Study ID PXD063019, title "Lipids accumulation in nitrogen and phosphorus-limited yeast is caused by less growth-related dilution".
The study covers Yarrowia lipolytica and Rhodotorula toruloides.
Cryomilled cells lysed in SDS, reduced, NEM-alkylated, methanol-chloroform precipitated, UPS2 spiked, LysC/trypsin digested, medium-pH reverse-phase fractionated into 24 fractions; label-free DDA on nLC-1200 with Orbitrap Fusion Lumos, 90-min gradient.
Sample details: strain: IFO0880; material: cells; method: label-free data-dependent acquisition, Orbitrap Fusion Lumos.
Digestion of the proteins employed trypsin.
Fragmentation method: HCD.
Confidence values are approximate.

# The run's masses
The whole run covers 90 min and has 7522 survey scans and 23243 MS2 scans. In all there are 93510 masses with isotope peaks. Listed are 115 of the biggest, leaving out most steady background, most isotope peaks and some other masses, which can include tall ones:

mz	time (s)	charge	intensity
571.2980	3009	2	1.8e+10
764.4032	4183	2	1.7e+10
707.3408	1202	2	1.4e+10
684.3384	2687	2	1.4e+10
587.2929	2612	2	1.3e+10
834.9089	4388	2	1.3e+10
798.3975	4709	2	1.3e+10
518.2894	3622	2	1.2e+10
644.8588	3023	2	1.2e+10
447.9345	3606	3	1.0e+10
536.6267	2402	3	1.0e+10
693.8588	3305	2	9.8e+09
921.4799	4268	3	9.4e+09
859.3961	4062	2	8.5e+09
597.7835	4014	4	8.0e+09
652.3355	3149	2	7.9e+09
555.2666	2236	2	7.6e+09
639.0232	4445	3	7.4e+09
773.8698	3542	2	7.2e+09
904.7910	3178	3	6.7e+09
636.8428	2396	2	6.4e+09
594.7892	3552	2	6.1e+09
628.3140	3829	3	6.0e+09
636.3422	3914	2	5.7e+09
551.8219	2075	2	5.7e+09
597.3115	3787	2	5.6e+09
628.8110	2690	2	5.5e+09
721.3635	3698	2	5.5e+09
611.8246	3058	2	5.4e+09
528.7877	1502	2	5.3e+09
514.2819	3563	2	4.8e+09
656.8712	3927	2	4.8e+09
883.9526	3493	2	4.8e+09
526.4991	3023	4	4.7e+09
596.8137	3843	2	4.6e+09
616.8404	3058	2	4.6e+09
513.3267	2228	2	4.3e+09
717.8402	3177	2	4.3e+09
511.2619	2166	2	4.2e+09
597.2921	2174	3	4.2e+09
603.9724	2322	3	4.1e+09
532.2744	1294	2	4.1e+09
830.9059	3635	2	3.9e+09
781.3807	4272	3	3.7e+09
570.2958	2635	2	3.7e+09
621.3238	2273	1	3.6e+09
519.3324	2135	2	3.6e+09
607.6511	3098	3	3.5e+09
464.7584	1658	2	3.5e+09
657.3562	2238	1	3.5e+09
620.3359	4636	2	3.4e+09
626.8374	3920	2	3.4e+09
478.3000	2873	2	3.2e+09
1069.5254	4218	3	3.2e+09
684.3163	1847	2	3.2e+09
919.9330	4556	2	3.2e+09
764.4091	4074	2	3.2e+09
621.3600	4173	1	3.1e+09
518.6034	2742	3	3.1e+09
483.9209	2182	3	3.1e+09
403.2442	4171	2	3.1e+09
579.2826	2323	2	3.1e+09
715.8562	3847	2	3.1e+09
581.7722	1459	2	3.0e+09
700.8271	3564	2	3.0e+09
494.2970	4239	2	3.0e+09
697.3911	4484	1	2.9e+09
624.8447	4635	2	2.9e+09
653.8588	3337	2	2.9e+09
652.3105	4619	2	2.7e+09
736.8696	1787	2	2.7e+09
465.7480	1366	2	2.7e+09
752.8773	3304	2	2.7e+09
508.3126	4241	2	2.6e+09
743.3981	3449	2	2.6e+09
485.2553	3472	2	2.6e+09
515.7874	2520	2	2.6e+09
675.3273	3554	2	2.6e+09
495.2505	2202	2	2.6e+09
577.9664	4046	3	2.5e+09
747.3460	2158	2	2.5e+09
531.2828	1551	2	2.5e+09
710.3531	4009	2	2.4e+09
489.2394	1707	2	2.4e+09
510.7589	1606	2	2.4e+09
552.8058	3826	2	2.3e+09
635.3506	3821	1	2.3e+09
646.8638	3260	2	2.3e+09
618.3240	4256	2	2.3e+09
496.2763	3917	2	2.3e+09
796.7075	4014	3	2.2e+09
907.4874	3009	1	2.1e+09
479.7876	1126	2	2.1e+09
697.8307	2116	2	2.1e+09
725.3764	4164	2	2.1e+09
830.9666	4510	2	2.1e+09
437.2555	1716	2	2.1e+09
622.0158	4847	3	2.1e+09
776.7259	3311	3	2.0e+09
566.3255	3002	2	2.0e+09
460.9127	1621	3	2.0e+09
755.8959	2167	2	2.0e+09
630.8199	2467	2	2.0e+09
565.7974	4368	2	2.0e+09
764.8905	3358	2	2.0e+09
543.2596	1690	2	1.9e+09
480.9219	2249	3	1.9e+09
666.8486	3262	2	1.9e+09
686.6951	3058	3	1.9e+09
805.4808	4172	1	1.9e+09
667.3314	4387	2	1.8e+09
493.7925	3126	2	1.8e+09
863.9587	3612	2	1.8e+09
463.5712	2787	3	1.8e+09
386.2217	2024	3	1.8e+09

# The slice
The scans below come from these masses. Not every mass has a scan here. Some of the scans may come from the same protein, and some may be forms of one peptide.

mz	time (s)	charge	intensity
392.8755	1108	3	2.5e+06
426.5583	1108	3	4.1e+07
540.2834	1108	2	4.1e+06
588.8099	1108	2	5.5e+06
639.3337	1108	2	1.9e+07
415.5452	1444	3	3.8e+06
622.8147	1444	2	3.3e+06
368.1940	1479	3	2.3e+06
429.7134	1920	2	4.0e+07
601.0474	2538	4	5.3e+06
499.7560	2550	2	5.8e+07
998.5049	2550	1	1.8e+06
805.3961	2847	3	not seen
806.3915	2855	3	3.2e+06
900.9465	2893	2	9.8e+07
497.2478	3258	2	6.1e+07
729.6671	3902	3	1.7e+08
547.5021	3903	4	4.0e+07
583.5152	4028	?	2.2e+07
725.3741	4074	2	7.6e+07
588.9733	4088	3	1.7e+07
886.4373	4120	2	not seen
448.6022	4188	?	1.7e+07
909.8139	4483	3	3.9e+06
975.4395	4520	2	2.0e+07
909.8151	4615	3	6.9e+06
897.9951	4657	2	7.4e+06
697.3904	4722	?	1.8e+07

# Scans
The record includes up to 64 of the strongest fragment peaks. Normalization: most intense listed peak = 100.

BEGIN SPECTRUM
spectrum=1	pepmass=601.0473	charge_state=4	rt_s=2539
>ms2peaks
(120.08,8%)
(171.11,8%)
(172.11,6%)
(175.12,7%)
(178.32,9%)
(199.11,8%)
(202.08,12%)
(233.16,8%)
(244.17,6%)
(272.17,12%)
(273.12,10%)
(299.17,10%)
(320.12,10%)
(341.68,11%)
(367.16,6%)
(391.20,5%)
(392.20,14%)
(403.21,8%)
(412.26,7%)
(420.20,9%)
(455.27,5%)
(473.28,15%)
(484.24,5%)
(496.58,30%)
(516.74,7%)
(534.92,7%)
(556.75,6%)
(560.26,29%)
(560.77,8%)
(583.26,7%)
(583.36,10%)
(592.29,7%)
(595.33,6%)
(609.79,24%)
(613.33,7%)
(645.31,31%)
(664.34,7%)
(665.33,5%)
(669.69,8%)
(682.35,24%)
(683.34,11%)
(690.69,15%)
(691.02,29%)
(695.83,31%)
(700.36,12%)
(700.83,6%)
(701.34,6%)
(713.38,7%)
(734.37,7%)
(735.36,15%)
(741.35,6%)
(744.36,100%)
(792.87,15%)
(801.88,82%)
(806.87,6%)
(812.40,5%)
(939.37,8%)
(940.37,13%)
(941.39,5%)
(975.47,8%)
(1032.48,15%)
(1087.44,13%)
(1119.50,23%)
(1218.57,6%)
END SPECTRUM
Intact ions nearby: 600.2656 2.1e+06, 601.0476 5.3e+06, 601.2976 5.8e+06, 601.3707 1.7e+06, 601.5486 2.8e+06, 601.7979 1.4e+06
Marked peaks: 171.11: internal AV | 172.11: a2 | 175.12: y1 | 199.11: internal PT | 202.08: internal SN | 272.17: y2 | 299.17: b3 | 403.21: y3 | 412.26: b4 | 496.58: y14^3+ | 516.74: y9^2+ | 534.92: y15^3+ | 560.26: y10^2+ | 595.33: b6-H2O | 609.79: y11^2+ | 613.33: b6 | 645.31: y12^2+ | 682.35: b7-H2O | 683.34: b7-NH3 | 695.83: y13^2+ | 700.36: b7 | 735.36: y14-H2O^2+ | 741.35: y6 | 744.36: y14^2+ | 792.87: y15-H2O^2+ | 801.88: y15^2+ | 975.47: y8 | 1032.48: y9 | 1119.50: y10 | 1218.57: y11
Call: QAVLSNSVDPTAVSGPHNSHMPR
Reliability: 99%

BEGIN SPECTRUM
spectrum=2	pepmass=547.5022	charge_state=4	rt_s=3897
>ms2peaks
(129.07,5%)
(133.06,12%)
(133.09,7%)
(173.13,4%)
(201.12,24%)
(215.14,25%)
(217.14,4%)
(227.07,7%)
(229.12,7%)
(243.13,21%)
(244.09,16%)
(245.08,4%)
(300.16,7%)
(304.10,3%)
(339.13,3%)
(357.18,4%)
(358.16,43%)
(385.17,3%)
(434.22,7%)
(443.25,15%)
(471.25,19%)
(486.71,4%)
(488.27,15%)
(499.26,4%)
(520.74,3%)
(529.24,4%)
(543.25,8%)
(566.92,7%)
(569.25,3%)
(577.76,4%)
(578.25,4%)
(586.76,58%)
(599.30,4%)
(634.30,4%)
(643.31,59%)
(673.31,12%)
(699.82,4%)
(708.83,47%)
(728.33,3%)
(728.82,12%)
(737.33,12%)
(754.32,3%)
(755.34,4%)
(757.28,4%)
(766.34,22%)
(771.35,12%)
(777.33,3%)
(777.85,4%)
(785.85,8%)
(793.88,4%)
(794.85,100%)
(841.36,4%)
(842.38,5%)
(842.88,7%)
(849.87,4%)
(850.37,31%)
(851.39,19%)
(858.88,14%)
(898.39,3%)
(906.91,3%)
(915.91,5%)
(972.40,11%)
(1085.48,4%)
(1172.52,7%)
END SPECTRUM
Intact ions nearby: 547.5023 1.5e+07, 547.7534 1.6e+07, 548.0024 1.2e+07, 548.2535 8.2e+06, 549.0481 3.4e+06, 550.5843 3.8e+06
Marked peaks: 173.13: internal LS-CO | 201.12: internal LS | 215.14: a2 | 227.07: internal ED-H2O | 229.12: internal DL | 243.13: b2 | 244.09: internal DQ | 245.08: internal ED | 357.18: internal DLQ | 358.16: b3 | 443.25: a4 | 471.25: b4 | 543.25: parent-NH3^4+ | 599.30: b5 | 699.82: y12-H2O^2+ | 708.83: y12^2+ | 754.32: b7-NH3 | 766.34: y13^2+ | 771.35: b7 | 785.85: y14-H2O^2+ | 794.85: y14^2+ | 849.87: y15-H2O^2+ | 850.37: y15-NH3^2+ | 858.88: y15^2+ | 906.91: y16-NH3^2+
Call: LEDLQGDM[Oxidation]LSLCKDQFGCR
Reliability: 90%

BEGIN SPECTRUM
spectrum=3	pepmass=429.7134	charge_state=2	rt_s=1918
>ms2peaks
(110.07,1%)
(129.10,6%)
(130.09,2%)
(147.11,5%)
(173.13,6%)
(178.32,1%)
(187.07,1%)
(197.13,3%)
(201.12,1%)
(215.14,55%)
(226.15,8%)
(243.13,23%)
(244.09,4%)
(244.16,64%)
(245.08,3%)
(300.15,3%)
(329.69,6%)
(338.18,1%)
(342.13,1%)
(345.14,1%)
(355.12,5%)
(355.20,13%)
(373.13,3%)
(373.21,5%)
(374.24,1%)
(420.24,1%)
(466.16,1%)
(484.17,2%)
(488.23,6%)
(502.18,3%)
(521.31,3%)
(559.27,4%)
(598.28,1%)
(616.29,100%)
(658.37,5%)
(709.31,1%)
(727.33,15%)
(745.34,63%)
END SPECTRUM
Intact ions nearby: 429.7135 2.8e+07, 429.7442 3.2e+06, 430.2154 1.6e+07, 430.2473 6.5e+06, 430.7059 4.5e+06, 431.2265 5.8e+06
Marked peaks: 129.10: y1-H2O | 130.09: y1-NH3 | 147.11: y1 | 215.14: a2 | 243.13: b2 | 244.09: internal EN | 616.29: y5 | 727.33: y6-H2O | 745.34: y6
Call: IEEPENK
Reliability: 70%
Close rivals: something else (confidence 30%)
Another precursor seems to contribute: TVHFGGLK (2+, m/z 429.74): 201.12: b2 | 338.18: b3 | 374.24: y4 | 521.31: y5 | 658.37: y6

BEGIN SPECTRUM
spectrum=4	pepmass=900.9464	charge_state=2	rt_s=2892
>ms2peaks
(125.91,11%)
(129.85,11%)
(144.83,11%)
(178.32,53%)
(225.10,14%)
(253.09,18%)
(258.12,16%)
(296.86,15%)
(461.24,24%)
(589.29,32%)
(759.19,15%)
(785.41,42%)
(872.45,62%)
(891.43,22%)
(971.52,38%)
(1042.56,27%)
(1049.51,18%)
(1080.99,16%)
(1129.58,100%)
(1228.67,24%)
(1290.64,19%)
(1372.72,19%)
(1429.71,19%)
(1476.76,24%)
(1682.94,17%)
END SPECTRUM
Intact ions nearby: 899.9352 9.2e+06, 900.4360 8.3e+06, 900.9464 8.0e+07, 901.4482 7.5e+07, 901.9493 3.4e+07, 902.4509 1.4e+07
Marked peaks: 258.12: b2 | 461.24: y5 | 589.29: y7 | 785.41: y9 | 872.45: y10 | 971.52: y11 | 1042.56: y12 | 1129.58: y13 | 1228.67: y14 | 1372.72: y16 | 1429.71: y17
Call: AWNGGSVSAVSPVGAGAGEK
Reliability: 99%

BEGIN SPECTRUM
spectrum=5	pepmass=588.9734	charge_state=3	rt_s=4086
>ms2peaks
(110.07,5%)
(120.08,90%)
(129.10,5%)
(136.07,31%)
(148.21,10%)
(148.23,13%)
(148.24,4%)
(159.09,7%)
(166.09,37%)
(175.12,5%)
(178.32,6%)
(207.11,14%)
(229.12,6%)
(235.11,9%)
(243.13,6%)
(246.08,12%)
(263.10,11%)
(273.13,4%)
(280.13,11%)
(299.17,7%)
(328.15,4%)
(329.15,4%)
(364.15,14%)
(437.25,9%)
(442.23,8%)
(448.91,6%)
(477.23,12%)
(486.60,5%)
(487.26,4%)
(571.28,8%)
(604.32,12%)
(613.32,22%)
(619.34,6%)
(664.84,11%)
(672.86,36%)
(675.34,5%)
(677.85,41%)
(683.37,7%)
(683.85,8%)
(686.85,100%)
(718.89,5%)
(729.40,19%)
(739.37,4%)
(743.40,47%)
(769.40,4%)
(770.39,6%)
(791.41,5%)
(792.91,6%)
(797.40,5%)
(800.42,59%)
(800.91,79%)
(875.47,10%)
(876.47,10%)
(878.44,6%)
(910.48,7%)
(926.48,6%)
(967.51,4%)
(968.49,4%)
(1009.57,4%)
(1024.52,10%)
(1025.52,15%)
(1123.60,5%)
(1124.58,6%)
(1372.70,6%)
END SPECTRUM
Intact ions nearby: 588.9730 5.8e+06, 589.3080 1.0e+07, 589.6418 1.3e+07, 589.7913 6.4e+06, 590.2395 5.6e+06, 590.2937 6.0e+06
Marked peaks: 110.07: imm. H | 120.08: imm. F | 136.07: imm. Y | 166.09: y1 | 207.11: a2 | 235.11: b2 | 243.13: internal EL | 263.10: y2-NH3 | 280.13: y2 | 364.15: b3 | 477.23: b4 | 604.32: b11-H2O^2+ | 613.32: b11^2+ | 677.85: b12-H2O^2+ | 686.85: b12^2+ | 743.40: b13^2+ | 770.39: b7 | 791.41: b14-H2O^2+ | 792.91: y14-NH3^2+ | 800.42: b14^2+ | 800.91: b14^2+ iso1 | 926.48: b8 | 1124.58: b10 | 1372.70: b12
Call: YAELVGHRPTTFINF
Reliability: 99%

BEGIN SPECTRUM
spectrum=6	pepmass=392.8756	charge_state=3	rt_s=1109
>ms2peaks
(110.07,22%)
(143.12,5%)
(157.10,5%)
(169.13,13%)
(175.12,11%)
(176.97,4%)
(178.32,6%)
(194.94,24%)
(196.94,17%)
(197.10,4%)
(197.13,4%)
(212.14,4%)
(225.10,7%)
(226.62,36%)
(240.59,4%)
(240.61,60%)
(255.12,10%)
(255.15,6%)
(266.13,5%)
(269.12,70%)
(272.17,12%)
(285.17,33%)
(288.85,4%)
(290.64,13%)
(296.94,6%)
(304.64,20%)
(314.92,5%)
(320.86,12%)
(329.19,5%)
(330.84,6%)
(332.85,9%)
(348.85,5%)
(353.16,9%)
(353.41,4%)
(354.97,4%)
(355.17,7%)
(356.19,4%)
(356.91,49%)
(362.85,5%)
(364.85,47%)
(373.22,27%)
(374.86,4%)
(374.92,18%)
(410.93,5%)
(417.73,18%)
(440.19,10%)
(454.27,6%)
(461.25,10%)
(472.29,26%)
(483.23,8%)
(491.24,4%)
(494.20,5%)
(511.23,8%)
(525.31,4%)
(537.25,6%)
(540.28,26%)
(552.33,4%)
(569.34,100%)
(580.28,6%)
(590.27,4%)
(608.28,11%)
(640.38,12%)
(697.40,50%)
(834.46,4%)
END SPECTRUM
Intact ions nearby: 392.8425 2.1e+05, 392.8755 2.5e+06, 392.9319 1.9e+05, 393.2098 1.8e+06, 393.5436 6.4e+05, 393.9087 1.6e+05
Marked peaks: 110.07: imm. H | 157.10: a2 | 169.13: internal PV-CO | 175.12: y1 | 197.10: internal SH-CO | 197.13: internal PV | 225.10: internal SH | 240.61: b5^2+ | 255.15: y2-NH3 | 266.13: internal HGA | 269.12: b6^2+ | 272.17: y2 | 285.17: y5^2+ | 304.64: b7^2+ | 353.16: internal ASHG | 356.19: y3-NH3 | 373.22: y3 | 417.73: y8^2+ | 454.27: y4-H2O | 461.25: y9^2+ | 472.29: y4 | 537.25: b6 | 540.28: y11^2+ | 569.34: y5 | 580.28: a7 | 590.27: b7-H2O | 608.28: b7 | 640.38: y6 | 697.40: y7 | 834.46: y8
Call: PSASHGAPVTPR
Reliability: 99%

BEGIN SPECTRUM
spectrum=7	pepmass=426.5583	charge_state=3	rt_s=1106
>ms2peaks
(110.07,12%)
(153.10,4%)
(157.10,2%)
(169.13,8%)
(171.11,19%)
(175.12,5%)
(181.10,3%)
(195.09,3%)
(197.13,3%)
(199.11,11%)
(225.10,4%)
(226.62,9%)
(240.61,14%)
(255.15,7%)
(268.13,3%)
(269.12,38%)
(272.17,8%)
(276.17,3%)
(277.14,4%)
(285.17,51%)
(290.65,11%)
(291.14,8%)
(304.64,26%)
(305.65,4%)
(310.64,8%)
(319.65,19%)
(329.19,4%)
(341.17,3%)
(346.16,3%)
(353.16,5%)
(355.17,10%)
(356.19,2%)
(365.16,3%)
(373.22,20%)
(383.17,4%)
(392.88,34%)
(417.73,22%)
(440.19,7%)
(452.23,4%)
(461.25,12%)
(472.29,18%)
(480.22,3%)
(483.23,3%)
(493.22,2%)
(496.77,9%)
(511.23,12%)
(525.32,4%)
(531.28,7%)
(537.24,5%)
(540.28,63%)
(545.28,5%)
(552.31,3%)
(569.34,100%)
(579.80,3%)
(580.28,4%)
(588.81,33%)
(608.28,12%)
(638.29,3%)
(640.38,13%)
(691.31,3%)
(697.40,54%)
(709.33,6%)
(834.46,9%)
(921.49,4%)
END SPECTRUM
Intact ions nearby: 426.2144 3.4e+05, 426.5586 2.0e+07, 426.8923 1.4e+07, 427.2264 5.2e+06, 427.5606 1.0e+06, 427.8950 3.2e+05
Compared with scan 6, this peptide measures about 101.05 Da heavier. The two peak together, so the shorter may have broken off the longer in the ion source. Recurring here: that scan's y5, y5^2+, y6, y7, y8, y8^2+, y9^2+ and y11^2+. Moved by the same mass, divided by the ion's charge: that scan's b5^2+ to 291.14 (b6^2+ here), b6 to 638.29 (b7 here), b6^2+ to 319.65 (b7^2+ here), b7 to 709.33 (b8 here), b7^2+ to 355.17 (b8^2+ here).
Marked peaks: 110.07: imm. H | 169.13: internal PV-CO | 171.11: a2 | 175.12: y1 | 181.10: b2-H2O | 195.09: internal HG | 197.13: internal PV | 199.11: b2 | 225.10: internal SH | 255.15: y2-NH3 | 272.17: y2 | 276.17: y5-H2O^2+ | 285.17: y5^2+ | 291.14: b6^2+ | 310.64: b7-H2O^2+ | 319.65: b7^2+ | 346.16: b8-H2O^2+ | 355.17: b8^2+ | 356.19: y3-NH3 | 373.22: y3 | 383.17: internal SASH | 392.88: y12^3+ | 417.73: y8^2+ | 461.25: y9^2+ | 472.29: y4 | 480.22: internal PSASH | 496.77: y10^2+ | 531.28: y11-H2O^2+ | 537.24: internal PSASHG | 540.28: y11^2+ | 552.31: y5-NH3 | 569.34: y5 | 579.80: y12-H2O^2+ | 588.81: y12^2+ | 638.29: b7 | 640.38: y6 | 691.31: b8-H2O | 697.40: y7 | 709.33: b8 | 834.46: y8 | 921.49: y9
Call: TPSASHGAPVTPR
Reliability: 99%

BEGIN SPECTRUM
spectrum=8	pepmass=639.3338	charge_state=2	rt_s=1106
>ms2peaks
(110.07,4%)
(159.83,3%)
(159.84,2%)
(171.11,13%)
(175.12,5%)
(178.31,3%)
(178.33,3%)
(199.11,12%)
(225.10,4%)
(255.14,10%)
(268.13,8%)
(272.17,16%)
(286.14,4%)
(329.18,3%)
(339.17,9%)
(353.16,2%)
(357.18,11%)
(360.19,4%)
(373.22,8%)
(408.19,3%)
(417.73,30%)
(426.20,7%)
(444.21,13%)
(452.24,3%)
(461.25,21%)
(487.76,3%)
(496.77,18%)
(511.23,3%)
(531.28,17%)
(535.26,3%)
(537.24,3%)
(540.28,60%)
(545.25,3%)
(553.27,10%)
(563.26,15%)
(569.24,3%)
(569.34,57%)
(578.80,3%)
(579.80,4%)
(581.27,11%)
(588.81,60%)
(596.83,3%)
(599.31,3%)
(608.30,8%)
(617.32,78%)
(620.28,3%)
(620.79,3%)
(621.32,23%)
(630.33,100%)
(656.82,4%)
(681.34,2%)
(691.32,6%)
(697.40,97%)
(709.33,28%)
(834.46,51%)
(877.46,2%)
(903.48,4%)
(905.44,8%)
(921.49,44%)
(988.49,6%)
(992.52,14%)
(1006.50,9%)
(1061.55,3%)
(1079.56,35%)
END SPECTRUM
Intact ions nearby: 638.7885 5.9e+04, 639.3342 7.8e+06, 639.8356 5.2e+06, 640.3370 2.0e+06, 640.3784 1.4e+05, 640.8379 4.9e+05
Same neutral mass as scan 7, at another charge and at about the same time. Shared peaks include scan 7's y7, y8, y8^2+, y9, y9^2+, y10^2+, y11^2+ and y12^2+.
Marked peaks: 110.07: imm. H | 171.11: a2 | 175.12: y1 | 199.11: b2 | 225.10: internal SH | 255.14: y2-NH3 | 268.13: b3-H2O | 272.17: y2 | 286.14: b3 | 329.18: a4 | 339.17: b4-H2O | 353.16: internal ASHG | 357.18: b4 | 373.22: y3 | 417.73: y8^2+ | 426.20: b5-H2O | 444.21: b5 | 452.24: y9-H2O^2+ | 461.25: y9^2+ | 487.76: y10-H2O^2+ | 496.77: y10^2+ | 531.28: y11-H2O^2+ | 537.24: internal PSASHG | 540.28: y11^2+ | 553.27: a6 | 563.26: b6-H2O | 569.34: y5 | 579.80: y12-H2O^2+ | 581.27: b6 | 588.81: y12^2+ | 620.28: b7-H2O | 630.33: parent-H2O^2+ | 691.32: b8-H2O | 697.40: y7 | 709.33: b8 | 834.46: y8 | 903.48: y9-H2O | 905.44: b10 | 921.49: y9 | 988.49: b11-H2O | 992.52: y10 | 1006.50: b11 | 1061.55: y11-H2O | 1079.56: y11
Call: TPSASHGAPVTPR
Reliability: 99%

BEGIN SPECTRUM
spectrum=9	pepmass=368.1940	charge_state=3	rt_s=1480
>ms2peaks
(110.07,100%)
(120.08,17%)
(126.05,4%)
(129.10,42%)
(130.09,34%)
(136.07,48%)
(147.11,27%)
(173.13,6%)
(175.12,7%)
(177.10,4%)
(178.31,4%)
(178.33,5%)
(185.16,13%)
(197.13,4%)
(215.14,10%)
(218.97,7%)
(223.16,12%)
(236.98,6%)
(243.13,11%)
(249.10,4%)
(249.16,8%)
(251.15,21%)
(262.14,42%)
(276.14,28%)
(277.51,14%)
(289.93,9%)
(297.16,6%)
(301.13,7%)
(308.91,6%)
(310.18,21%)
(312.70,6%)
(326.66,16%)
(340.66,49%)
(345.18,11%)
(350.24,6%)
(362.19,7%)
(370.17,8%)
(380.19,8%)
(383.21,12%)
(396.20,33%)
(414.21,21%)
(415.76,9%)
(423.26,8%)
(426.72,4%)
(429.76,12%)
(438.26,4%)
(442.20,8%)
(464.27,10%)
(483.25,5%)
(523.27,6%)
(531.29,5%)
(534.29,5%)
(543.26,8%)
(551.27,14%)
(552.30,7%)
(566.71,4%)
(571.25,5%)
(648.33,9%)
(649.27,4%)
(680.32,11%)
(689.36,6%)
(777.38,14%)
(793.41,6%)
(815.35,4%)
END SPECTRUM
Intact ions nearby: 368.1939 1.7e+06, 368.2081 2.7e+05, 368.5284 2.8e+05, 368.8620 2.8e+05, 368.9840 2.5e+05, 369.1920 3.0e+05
Marked peaks: 110.07: imm. H | 129.10: y1-H2O | 130.09: y1-NH3 | 136.07: imm. Y | 147.11: y1 | 215.14: internal EL-CO | 223.16: a2 | 243.13: internal EL | 251.15: b2 | 276.14: b4^2+ | 301.13: internal YH | 310.18: y2 | 340.66: b5^2+ | 345.18: y5^2+ | 362.19: parent-H2O^3+ | 380.19: internal HEL | 396.20: b3-H2O | 414.21: b3 | 423.26: y3 | 426.72: y6^2+ | 483.25: y7^2+ | 523.27: a4 | 534.29: y4-H2O | 543.26: internal LYHE | 551.27: b4 | 552.30: y4 | 680.32: b5 | 689.36: y5 | 793.41: b6
Call: HLYHELYK
Reliability: 99%

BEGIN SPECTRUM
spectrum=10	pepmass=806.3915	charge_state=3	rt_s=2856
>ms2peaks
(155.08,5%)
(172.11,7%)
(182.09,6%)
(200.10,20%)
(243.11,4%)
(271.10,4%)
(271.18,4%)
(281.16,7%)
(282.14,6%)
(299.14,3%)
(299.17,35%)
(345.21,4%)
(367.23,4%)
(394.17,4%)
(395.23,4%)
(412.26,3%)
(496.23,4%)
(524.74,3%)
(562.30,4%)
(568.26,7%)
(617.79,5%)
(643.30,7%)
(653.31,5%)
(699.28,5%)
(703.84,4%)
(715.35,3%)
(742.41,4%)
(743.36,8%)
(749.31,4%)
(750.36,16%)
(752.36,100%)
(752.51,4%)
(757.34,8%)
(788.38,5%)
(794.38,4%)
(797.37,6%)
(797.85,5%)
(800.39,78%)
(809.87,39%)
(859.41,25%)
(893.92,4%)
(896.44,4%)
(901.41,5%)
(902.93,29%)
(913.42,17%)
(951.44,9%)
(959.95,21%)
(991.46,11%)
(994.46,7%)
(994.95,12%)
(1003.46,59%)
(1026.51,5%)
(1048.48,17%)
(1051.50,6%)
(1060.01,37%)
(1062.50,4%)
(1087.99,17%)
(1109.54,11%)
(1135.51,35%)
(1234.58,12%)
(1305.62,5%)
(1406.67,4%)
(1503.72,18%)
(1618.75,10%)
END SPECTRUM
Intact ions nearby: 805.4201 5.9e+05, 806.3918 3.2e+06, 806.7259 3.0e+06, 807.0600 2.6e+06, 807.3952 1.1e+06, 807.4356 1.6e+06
Against scan 1, this peptide measures about 15.99 Da heavier. Shared peaks include that scan's b3 and b4. Shifted by that mass, divided by the ion's charge: scan 1's y6 to 757.34, y8 to 991.46, y9 to 1048.48, y9^2+ to 524.74, y10 to 1135.51.
Marked peaks: 155.08: internal GP | 172.11: a2 | 182.09: b2-H2O | 200.10: b2 | 271.18: a3 | 281.16: b3-H2O | 282.14: b3-NH3 | 299.17: b3 | 395.23: b4-NH3 | 412.26: b4 | 496.23: y8^2+ | 524.74: y9^2+ | 568.26: y10^2+ | 617.79: y11^2+ | 643.30: y5 | 653.31: y12^2+ | 703.84: y13^2+ | 743.36: y14-H2O^2+ | 752.36: y14^2+ | 757.34: y6 | 800.39: parent-H2O^3+ | 809.87: y15^2+ | 859.41: y16^2+ | 893.92: y17-H2O^2+ | 896.44: b9-H2O | 902.93: y17^2+ | 951.44: y18-NH3^2+ | 959.95: y18^2+ | 991.46: y8 | 994.46: y19-H2O^2+ | 994.95: y19-NH3^2+ | 1003.46: y19^2+ | 1048.48: y9 | 1051.50: y20-NH3^2+ | 1060.01: y20^2+ | 1109.54: y21^2+ | 1135.51: y10 | 1234.58: y11 | 1305.62: y12 | 1406.67: y13 | 1503.72: y14 | 1618.75: y15
Call: QAVLSNSVDPTAVSGPHNSHM[Oxidation]PR
Reliability: 99%

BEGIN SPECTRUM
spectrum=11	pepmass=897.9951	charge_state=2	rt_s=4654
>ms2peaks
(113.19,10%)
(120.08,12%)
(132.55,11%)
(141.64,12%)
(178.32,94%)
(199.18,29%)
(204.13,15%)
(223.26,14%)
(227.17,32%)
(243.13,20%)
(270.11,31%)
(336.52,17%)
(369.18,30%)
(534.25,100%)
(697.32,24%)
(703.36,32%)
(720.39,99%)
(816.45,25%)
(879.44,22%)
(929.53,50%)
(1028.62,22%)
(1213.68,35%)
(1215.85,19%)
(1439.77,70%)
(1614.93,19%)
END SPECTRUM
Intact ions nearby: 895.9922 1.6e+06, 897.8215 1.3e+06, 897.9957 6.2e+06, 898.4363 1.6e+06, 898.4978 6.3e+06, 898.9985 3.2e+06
Marked peaks: 199.18: a2 | 204.13: y2 | 227.17: b2 | 243.13: internal IE | 703.36: y7 | 720.39: y15^2+ | 929.53: y9 | 1213.68: y13 | 1439.77: y15
Call: IIEPEGGAVLIDGIDVGK
Reliability: 90%

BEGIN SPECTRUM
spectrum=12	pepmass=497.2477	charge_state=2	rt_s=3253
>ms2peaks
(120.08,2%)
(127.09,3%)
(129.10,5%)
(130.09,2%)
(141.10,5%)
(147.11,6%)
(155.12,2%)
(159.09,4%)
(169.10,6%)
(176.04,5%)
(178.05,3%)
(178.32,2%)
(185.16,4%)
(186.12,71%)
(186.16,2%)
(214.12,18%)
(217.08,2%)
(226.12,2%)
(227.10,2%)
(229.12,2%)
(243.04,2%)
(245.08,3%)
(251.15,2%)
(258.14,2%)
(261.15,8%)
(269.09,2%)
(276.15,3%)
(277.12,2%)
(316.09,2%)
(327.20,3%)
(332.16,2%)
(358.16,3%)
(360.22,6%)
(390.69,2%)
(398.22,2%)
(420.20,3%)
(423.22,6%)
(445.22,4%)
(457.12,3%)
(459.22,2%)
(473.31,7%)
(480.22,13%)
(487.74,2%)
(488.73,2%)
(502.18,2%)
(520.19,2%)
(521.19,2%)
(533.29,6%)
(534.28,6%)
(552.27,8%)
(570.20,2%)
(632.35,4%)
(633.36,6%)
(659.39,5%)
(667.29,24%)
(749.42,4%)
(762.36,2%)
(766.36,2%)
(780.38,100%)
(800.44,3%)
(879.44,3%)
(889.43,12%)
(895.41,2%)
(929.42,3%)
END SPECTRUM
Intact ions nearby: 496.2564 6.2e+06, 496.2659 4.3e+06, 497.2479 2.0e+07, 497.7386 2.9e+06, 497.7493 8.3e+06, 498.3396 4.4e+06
Marked peaks: 120.08: imm. F | 129.10: y1-H2O | 130.09: y1-NH3 | 147.11: y1 | 186.12: a2 | 214.12: b2 | 217.08: internal DE-CO | 229.12: internal LD | 245.08: internal DE | 258.14: y2-H2O | 276.15: y2 | 277.12: internal EF | 327.20: b3 | 358.16: internal LDE | 390.69: y6^2+ | 423.22: y3 | 488.73: parent-NH3^2+ | 521.19: internal DEFE | 552.27: y4 | 667.29: y5 | 762.36: y6-H2O | 780.38: y6 | 879.44: y7
Call: NVLDEFEK
Reliability: 99%

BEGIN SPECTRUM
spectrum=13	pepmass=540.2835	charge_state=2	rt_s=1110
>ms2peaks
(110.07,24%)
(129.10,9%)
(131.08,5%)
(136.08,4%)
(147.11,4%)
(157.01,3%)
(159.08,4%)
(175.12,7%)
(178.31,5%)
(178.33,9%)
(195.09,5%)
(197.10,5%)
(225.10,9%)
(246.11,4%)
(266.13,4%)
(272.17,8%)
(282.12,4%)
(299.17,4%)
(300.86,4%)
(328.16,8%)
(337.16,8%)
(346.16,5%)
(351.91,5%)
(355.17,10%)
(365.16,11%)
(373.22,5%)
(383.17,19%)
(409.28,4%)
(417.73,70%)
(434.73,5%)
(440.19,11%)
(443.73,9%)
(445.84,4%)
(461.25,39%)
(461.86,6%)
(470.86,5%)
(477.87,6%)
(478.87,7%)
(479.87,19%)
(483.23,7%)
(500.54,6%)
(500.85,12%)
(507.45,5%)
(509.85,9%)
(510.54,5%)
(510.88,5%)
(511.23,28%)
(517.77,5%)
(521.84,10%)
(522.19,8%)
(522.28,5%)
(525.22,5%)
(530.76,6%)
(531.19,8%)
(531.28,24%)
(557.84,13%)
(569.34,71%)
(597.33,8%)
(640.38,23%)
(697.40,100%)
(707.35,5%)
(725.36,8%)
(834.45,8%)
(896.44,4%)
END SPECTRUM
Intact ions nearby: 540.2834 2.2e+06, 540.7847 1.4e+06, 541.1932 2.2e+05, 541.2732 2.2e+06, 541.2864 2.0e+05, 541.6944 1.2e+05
Against scan 6, the neutral mass is about 97.05 Da lighter. The two peak together, so the shorter may have broken off the longer in the ion source. The peaks in common include that scan's y2, y3, y5, y6, y7, y8, y8^2+ and y9^2+. Shifted by that mass: that scan's b6 to 440.19 (b5 here), b7 to 511.23 (b6 here).
Marked peaks: 110.07: imm. H | 131.08: a2 | 159.08: b2 | 175.12: y1 | 195.09: internal HG | 197.10: internal SH-CO | 225.10: internal SH | 246.11: b3 | 266.13: internal HGA | 272.17: y2 | 282.12: internal SHG | 355.17: a4 | 365.16: b4-H2O | 373.22: y3 | 383.17: b4 | 417.73: y8^2+ | 440.19: b5 | 461.25: y9^2+ | 483.23: a6 | 511.23: b6 | 531.28: parent-H2O^2+ | 569.34: y5 | 640.38: y6 | 697.40: y7 | 707.35: b8 | 834.45: y8
Call: SASHGAPVTPR
Reliability: 99%

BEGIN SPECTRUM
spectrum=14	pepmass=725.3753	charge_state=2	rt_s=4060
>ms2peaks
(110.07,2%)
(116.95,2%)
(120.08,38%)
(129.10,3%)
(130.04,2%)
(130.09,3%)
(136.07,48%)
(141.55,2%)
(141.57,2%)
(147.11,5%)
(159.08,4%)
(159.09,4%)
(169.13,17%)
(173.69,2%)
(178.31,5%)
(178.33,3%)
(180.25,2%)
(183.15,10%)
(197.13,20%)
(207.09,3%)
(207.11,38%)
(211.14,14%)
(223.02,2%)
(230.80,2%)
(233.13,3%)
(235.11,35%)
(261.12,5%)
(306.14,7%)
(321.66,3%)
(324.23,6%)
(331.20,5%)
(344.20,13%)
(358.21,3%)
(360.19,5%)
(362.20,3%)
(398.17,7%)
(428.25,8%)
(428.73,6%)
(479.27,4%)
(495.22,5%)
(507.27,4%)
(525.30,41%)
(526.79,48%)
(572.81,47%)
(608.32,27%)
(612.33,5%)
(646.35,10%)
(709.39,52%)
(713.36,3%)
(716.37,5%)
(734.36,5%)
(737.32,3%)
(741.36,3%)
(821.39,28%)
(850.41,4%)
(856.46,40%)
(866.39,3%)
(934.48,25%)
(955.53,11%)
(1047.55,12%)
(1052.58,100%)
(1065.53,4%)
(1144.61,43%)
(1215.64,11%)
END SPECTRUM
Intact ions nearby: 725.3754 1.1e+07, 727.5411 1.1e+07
Marked peaks: 120.08: imm. F | 129.10: y1-H2O | 130.09: y1-NH3 | 136.07: imm. Y | 147.11: y1 | 169.13: internal PV-CO | 197.13: internal PV | 207.11: a2 | 233.13: internal YP-CO | 235.11: b2 | 261.12: internal YP | 331.20: y3 | 344.20: internal PVF | 360.19: internal YPV | 398.17: b3 | 428.25: y4 | 428.73: y8^2+ | 495.22: b4 | 525.30: y5 | 526.79: y10^2+ | 608.32: y11^2+ | 612.33: y6 | 709.39: y7 | 716.37: parent-H2O^2+ | 741.36: b6 | 856.46: y8 | 955.53: y9 | 1052.58: y10 | 1215.64: y11
Call: SFYPVFPSPPPSK
Reliability: 99%

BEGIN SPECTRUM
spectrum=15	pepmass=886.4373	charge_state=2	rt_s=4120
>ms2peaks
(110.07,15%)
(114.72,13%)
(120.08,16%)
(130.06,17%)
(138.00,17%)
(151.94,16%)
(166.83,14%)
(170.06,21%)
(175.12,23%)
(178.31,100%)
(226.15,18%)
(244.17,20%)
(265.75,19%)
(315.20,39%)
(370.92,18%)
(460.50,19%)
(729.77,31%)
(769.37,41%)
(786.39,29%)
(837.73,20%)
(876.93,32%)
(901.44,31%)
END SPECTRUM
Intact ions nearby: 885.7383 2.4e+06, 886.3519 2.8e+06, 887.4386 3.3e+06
Marked peaks: no ion series assigned
Call: no reliable match

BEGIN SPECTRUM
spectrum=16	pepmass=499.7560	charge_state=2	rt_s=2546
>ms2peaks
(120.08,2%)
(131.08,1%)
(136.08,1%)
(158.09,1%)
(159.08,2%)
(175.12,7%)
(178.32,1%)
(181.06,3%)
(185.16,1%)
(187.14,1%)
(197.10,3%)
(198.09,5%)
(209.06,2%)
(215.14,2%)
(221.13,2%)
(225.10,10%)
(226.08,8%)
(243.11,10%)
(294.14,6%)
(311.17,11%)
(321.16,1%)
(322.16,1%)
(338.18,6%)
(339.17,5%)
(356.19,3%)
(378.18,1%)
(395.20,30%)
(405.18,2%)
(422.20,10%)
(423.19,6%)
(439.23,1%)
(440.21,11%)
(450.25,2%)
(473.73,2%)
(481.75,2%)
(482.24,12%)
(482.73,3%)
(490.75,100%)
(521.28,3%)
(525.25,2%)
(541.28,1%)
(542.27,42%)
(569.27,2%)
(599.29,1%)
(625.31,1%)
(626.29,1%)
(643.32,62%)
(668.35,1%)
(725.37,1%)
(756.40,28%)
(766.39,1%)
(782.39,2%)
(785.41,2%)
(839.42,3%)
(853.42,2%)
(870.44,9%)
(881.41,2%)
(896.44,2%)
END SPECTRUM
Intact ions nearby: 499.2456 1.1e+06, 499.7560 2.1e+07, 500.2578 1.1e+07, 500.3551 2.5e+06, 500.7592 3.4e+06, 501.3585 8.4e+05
Marked peaks: 120.08: imm. F | 136.08: imm. Y | 158.09: y1-NH3 | 175.12: y1 | 187.14: internal IT-CO | 215.14: internal IT | 225.10: b2-H2O | 226.08: b2-NH3 | 243.11: b2 | 321.16: y2-NH3 | 322.16: y5^2+ | 338.18: y2 | 339.17: b3-NH3 | 356.19: b3 | 378.18: y3-NH3 | 395.20: y3 | 439.23: b4-H2O | 440.21: b4-NH3 | 490.75: parent-H2O^2+ | 525.25: y4-NH3 | 542.27: y4 | 625.31: y5-H2O | 626.29: y5-NH3 | 643.32: y5 | 756.40: y6 | 853.42: y7-NH3 | 870.44: y7
Call: QNITFGYR
Reliability: 99%

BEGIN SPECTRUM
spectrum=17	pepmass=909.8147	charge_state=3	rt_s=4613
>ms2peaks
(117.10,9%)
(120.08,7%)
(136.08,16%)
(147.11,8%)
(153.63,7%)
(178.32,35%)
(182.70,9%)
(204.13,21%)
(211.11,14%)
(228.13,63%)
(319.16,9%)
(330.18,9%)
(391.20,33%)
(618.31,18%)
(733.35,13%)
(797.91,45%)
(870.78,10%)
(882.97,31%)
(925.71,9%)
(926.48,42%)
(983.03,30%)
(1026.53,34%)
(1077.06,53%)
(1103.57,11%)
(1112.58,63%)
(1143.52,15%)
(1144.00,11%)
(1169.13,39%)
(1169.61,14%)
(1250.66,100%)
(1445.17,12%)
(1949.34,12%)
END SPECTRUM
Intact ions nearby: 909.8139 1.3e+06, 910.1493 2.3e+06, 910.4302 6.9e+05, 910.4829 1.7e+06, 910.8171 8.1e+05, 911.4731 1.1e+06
Marked peaks: 136.08: imm. Y | 147.11: y1 | 204.13: y2 | 211.11: b2-NH3 | 228.13: b2 | 319.16: y3 | 391.20: b3 | 618.31: y6 | 733.35: y7 | 797.91: y15^2+ | 882.97: y17^2+ | 926.48: y18^2+ | 983.03: y19^2+ | 1026.53: y20^2+ | 1077.06: y21^2+ | 1103.57: y22-H2O^2+ | 1112.58: y22^2+ | 1143.52: y11 | 1169.13: y23^2+ | 1250.66: y24^2+
Call: VQYLATSLSGLPVRVPGQQDGLEN[Deamidated]GK
Reliability: 98%

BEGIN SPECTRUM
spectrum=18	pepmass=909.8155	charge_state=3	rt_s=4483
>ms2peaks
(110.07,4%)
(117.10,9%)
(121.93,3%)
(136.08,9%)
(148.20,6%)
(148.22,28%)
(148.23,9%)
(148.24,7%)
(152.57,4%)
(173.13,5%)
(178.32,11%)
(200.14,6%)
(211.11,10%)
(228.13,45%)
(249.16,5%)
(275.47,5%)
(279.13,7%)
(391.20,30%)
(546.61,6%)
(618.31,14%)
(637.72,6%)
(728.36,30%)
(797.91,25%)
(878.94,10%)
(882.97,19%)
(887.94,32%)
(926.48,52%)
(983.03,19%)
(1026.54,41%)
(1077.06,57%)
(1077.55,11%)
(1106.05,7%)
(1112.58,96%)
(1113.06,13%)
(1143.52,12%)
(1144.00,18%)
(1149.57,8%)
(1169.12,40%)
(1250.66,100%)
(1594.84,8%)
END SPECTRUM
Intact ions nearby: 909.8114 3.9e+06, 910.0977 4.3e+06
The same precursor as scan 17, but 2 min earlier. Shared peaks include scan 17's y17^2+, y18^2+, y19^2+, y20^2+, y21^2+, y22^2+, y23^2+ and y24^2+.
Marked peaks: 136.08: imm. Y | 200.14: a2 | 211.11: b2-NH3 | 228.13: b2 | 391.20: b3 | 618.31: y6 | 797.91: y15^2+ | 882.97: y17^2+ | 926.48: y18^2+ | 983.03: y19^2+ | 1026.54: y20^2+ | 1077.06: y21^2+ | 1112.58: y22^2+ | 1143.52: y11 | 1169.12: y23^2+ | 1250.66: y24^2+
Call: VQYLATSLSGLPVRVPGQQDGLEN[Deamidated]GK
Reliability: 75%
Close rivals: something else (confidence 25%)

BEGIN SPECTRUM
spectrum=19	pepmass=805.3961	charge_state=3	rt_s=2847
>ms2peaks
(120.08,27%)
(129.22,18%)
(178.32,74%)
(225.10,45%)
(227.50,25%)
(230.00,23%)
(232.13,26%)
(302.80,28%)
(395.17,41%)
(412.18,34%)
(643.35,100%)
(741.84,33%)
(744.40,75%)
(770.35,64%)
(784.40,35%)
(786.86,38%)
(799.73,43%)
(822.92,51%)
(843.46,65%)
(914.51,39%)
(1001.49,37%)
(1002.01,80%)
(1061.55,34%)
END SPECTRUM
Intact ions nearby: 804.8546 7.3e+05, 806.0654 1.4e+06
Marked peaks: 120.08: imm. F | 225.10: b2 | 395.17: b4-H2O | 412.18: internal PGQE | 643.35: y6 | 741.84: b14-H2O^2+ | 744.40: y7 | 770.35: b7 | 799.73: parent-NH3^3+ | 822.92: y16^2+ | 843.46: y8 | 914.51: y9 | 1001.49: y19^2+
Call: SHSTPM[Oxidation]LPGQEATFAVTPADGRK
Reliability: 90%

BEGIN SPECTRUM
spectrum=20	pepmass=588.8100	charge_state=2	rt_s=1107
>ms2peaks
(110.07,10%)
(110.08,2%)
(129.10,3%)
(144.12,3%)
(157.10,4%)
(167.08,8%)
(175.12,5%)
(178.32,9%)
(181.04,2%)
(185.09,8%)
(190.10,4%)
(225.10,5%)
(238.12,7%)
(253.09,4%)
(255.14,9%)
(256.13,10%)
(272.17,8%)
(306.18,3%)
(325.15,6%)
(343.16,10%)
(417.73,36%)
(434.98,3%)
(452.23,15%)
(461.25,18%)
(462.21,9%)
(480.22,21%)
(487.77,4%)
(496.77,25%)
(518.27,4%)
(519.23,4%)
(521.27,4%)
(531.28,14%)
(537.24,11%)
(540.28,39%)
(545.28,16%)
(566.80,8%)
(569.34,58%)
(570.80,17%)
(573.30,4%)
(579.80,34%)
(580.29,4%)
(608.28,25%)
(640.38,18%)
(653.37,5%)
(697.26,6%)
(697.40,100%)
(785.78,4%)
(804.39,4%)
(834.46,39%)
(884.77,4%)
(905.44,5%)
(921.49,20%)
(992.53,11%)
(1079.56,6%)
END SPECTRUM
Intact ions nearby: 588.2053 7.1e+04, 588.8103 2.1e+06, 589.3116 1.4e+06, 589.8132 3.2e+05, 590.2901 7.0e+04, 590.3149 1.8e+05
The same neutral mass as scan 6, in a different charge state and at about the same time. Recurring here: that scan's y2, y5, y6, y7, y8, y8^2+, y9^2+ and y11^2+.
Marked peaks: 110.07: imm. H | 157.10: a2 | 167.08: b2-H2O | 175.12: y1 | 185.09: b2 | 225.10: internal SH | 238.12: b3-H2O | 255.14: y2-NH3 | 256.13: b3 | 272.17: y2 | 325.15: b4-H2O | 343.16: b4 | 417.73: y8^2+ | 452.23: a5 | 461.25: y9^2+ | 462.21: b5-H2O | 480.22: b5 | 487.77: y10-H2O^2+ | 496.77: y10^2+ | 519.23: b6-H2O | 531.28: y11-H2O^2+ | 537.24: b6 | 540.28: y11^2+ | 569.34: y5 | 579.80: parent-H2O^2+ | 580.29: parent-NH3^2+ | 608.28: b7 | 640.38: y6 | 697.40: y7 | 834.46: y8 | 905.44: b10 | 921.49: y9 | 992.53: y10 | 1079.56: y11
Call: PSASHGAPVTPR
Reliability: 99%

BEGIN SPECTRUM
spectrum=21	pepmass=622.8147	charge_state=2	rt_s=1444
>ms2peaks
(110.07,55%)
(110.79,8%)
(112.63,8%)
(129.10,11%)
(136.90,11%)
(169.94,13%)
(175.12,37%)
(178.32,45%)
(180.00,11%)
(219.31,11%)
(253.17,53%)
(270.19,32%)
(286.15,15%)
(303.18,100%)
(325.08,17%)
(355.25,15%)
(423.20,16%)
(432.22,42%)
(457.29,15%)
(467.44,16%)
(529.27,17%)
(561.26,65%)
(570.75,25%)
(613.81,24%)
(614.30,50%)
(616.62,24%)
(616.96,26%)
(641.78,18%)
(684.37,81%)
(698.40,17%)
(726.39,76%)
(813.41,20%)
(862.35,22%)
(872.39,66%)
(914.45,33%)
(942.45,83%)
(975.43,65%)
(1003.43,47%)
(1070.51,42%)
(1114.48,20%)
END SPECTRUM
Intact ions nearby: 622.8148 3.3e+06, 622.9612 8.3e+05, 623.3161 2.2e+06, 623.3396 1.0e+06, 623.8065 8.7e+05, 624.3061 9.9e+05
Marked peaks: 175.12: y1 | 253.17: b2-NH3 | 270.19: b2 | 286.15: y2-NH3 | 303.18: y2 | 561.26: y4 | 613.81: parent-H2O^2+ | 614.30: parent-NH3^2+ | 684.37: b6 | 813.41: b7 | 862.35: y7 | 914.45: a8 | 942.45: b8 | 975.43: y8 | 1070.51: b9
Call: IRLGEDEEQR
Reliability: 99%

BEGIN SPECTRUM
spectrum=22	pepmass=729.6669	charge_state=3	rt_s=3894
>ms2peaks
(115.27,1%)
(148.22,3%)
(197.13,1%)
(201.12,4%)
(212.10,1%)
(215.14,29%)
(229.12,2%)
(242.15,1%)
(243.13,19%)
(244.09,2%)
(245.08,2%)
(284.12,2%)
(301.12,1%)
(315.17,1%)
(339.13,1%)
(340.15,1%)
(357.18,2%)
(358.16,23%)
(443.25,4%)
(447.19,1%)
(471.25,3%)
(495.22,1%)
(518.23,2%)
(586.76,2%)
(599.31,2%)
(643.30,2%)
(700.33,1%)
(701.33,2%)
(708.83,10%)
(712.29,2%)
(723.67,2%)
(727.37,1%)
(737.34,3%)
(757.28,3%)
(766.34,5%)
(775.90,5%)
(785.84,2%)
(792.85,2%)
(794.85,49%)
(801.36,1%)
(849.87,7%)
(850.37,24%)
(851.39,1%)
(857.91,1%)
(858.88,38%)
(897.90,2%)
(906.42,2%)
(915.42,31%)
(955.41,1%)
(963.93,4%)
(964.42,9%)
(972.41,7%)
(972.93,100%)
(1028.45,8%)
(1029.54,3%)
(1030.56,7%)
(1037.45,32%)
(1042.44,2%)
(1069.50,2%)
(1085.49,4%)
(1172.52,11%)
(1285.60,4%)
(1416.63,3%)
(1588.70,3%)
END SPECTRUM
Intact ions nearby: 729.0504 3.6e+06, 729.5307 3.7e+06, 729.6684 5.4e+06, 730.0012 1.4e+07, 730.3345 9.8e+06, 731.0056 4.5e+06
The same neutral mass as scan 2, at another charge and at about the same time. Shared peaks include that scan's b2, b3, b4, b5, y12^2+, y13^2+, y14^2+ and y15^2+.
Marked peaks: 201.12: internal LS | 215.14: a2 | 229.12: internal DL | 242.15: internal LQ | 243.13: b2 | 244.09: internal DQ | 245.08: internal ED | 301.12: internal QGD | 340.15: b3-H2O | 357.18: internal DLQ | 358.16: b3 | 443.25: a4 | 471.25: b4 | 599.31: b5 | 708.83: y12^2+ | 723.67: parent-H2O^3+ | 766.34: y13^2+ | 785.84: y14-H2O^2+ | 794.85: y14^2+ | 849.87: y15-H2O^2+ | 850.37: y15-NH3^2+ | 858.88: y15^2+ | 906.42: y16-H2O^2+ | 915.42: y16^2+ | 963.93: y17-H2O^2+ | 964.42: y17-NH3^2+ | 972.93: y17^2+ | 1028.45: y18-H2O^2+ | 1037.45: y18^2+ | 1069.50: y9 | 1588.70: y14
Call: LEDLQGDM[Oxidation]LSLCKDQFGCR
Reliability: 90%

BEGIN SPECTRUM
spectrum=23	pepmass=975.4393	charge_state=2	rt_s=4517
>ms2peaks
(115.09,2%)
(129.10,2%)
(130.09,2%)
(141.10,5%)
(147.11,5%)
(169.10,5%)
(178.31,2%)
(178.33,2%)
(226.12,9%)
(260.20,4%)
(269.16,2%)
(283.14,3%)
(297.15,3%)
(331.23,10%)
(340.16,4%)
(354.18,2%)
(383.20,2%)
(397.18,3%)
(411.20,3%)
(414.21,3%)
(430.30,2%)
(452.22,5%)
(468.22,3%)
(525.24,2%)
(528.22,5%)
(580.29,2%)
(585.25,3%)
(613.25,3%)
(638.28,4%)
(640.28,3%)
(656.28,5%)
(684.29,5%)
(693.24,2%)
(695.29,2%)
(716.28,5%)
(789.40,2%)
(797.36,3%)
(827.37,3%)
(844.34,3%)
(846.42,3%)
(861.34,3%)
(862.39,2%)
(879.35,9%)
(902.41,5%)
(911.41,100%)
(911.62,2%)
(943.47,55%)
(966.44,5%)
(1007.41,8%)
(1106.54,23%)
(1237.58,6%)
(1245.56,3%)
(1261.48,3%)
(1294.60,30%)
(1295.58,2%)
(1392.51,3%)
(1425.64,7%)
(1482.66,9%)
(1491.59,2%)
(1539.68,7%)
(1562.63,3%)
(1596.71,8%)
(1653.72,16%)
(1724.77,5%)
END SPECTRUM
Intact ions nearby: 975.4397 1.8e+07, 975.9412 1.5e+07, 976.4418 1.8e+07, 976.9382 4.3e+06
Marked peaks: 129.10: y1-H2O | 130.09: y1-NH3 | 141.10: internal AP-CO | 147.11: y1 | 169.10: internal AP | 226.12: b3 | 260.20: y2 | 269.16: a4 | 283.14: internal PAGG | 297.15: b4 | 331.23: y3 | 340.16: internal PAGGG | 354.18: b5 | 383.20: a6 | 397.18: internal PAGGGG | 411.20: b6 | 430.30: y4 | 468.22: b7 | 525.24: b8 | 613.25: internal PGC[Nethylmaleimide]MV | 638.28: b9-H2O | 656.28: b9 | 684.29: internal PGC[Nethylmaleimide]MVA | 695.29: b10-H2O | 789.40: y6 | 827.37: y16^2+ | 844.34: b11 | 846.42: y7 | 911.41: y18^2+ | 943.47: y8 | 966.44: parent-H2O^2+ | 1007.41: b12 | 1106.54: y9 | 1237.58: y10 | 1294.60: y11 | 1425.64: y12 | 1482.66: y13 | 1539.68: y14 | 1596.71: y15 | 1653.72: y16 | 1724.77: y17
Call: GAPAGGGGMGMYPGC[Nethylmaleimide]MVALK
Reliability: 99%

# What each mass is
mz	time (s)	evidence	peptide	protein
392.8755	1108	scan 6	PSASHGAPVTPR	protein-tyrosine-phosphatase (A0A0K3CFA7)
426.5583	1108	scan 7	TPSASHGAPVTPR	protein-tyrosine-phosphatase (A0A0K3CFA7)
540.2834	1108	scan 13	SASHGAPVTPR	protein-tyrosine-phosphatase (A0A0K3CFA7)
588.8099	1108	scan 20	PSASHGAPVTPR	protein-tyrosine-phosphatase (A0A0K3CFA7)
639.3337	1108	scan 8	TPSASHGAPVTPR	protein-tyrosine-phosphatase (A0A0K3CFA7)
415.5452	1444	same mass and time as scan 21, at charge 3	IRLGEDEEQR	BY PROTMAP: gi|472586765|gb|EMS24284.1| ABC metal ion transporter, putative [Rhodosporidium toruloides NP11] gi|647398178|emb|CDR41822.1| RHTO0S06e06766g1_1 [Rhodosporidium toruloides] (A0A0K3C8S5)
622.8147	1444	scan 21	IRLGEDEEQR	BY PROTMAP: gi|472586765|gb|EMS24284.1| ABC metal ion transporter, putative [Rhodosporidium toruloides NP11] gi|647398178|emb|CDR41822.1| RHTO0S06e06766g1_1 [Rhodosporidium toruloides] (A0A0K3C8S5)
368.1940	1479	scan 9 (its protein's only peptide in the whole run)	HLYHELYK	60S ribosomal protein L19 (A0A371C5N2) (rests on one peptide)
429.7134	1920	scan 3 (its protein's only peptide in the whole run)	IEEPENK (uncertain)	RHTO0S18e02938g1_1 (A0A061BKW0), if the peptide is right (rests on one peptide)
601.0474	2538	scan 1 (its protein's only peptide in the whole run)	QAVLSNSVDPTAVSGPHNSHMPR	BY PROTMAP: gi|342321557|gb|EGU13490.1| Phophatase 2C family protein [Rhodotorula glutinis ATCC 204091] (A0A0K3CHU4) (rests on one peptide)
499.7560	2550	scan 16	QNITFGYR	BY PROTMAP: gi|472586765|gb|EMS24284.1| ABC metal ion transporter, putative [Rhodosporidium toruloides NP11] gi|647398178|emb|CDR41822.1| RHTO0S06e06766g1_1 [Rhodosporidium toruloides] (A0A0K3C8S5)
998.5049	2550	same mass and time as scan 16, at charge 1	QNITFGYR	BY PROTMAP: gi|472586765|gb|EMS24284.1| ABC metal ion transporter, putative [Rhodosporidium toruloides NP11] gi|647398178|emb|CDR41822.1| RHTO0S06e06766g1_1 [Rhodosporidium toruloides] (A0A0K3C8S5)
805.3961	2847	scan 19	SHSTPM[Oxidation]LPGQEATFAVTPADGRK	BY PROTMAP: gi|472586765|gb|EMS24284.1| ABC metal ion transporter, putative [Rhodosporidium toruloides NP11] gi|647398178|emb|CDR41822.1| RHTO0S06e06766g1_1 [Rhodosporidium toruloides] (A0A0K3C8S5)
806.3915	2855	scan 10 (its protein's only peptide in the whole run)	QAVLSNSVDPTAVSGPHNSHM[Oxidation]PR	BY PROTMAP: gi|342321557|gb|EGU13490.1| Phophatase 2C family protein [Rhodotorula glutinis ATCC 204091] (A0A0K3CHU4) (rests on one peptide)
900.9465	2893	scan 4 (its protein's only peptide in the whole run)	AWNGGSVSAVSPVGAGAGEK	R3H domain-containing protein (A0A2T0ACB9) (rests on one peptide)
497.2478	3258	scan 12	NVLDEFEK	protein-tyrosine-phosphatase (A0A0K3CFA7)
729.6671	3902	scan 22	LEDLQGDM[Oxidation]LSLCKDQFGCR	FGENESH: predicted gene_6.231 protein (A0A0K3CET5)
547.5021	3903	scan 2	LEDLQGDM[Oxidation]LSLCKDQFGCR	FGENESH: predicted gene_6.231 protein (A0A0K3CET5)
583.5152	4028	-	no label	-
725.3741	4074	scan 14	SFYPVFPSPPPSK	DNA polymerase alpha subunit B (A0A0K3C3I5)
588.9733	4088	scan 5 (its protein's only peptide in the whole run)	YAELVGHRPTTFINF	Proteophosphoglycan ppg4 (A0A2T0A478) (rests on one peptide)
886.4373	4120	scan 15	no label	-
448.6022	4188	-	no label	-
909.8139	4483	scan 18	VQYLATSLSGLPVRVPGQQDGLEN[Deamidated]GK (uncertain)	FGENESH: predicted gene_6.231 protein (A0A0K3CET5), if the peptide is right
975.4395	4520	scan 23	GAPAGGGGMGMYPGC[Nethylmaleimide]MVALK	DNA polymerase alpha subunit B (A0A0K3C3I5)
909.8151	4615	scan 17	VQYLATSLSGLPVRVPGQQDGLEN[Deamidated]GK	FGENESH: predicted gene_6.231 protein (A0A0K3CET5)
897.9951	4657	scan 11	IIEPEGGAVLIDGIDVGK	BY PROTMAP: gi|472586765|gb|EMS24284.1| ABC metal ion transporter, putative [Rhodosporidium toruloides NP11] gi|647398178|emb|CDR41822.1| RHTO0S06e06766g1_1 [Rhodosporidium toruloides] (A0A0K3C8S5)
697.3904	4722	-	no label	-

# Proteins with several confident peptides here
- Scans 2, 17 and 22: 2 peptides of FGENESH: predicted gene_6.231 protein (FGENESH: predicted gene_6.231, A0A0K3CET5). These scans cover residues 16-41 and 399-417 of its 858 residues. Scan 18 may belong here too.
- Scans 6, 7, 8, 12, 13 and 20: 4 peptides of protein-tyrosine-phosphatase (FGENESH: predicted gene_5.616, A0A0K3CFA7). These scans cover residues 313-320 and 497-509 of its 823 residues.
- Scans 11, 16, 19 and 21: 4 peptides of BY PROTMAP: gi|472586765|gb|EMS24284.1| ABC metal ion transporter, putative [Rhodosporidium toruloides NP11] gi|647398178|emb|CDR41822.1| RHTO0S06e06766g1_1 [Rhodosporidium toruloides] (FGENESH: predicted gene_3.451, A0A0K3C8S5). These scans cover residues 221-230, 310-332, 772-779 and 1395-1412 of its 1611 residues.
- Scans 14 and 23: 2 peptides of DNA polymerase alpha subunit B (FGENESH: predicted gene_1.15, A0A0K3C3I5). These scans cover residues 230-249 and 479-491 of its 599 residues.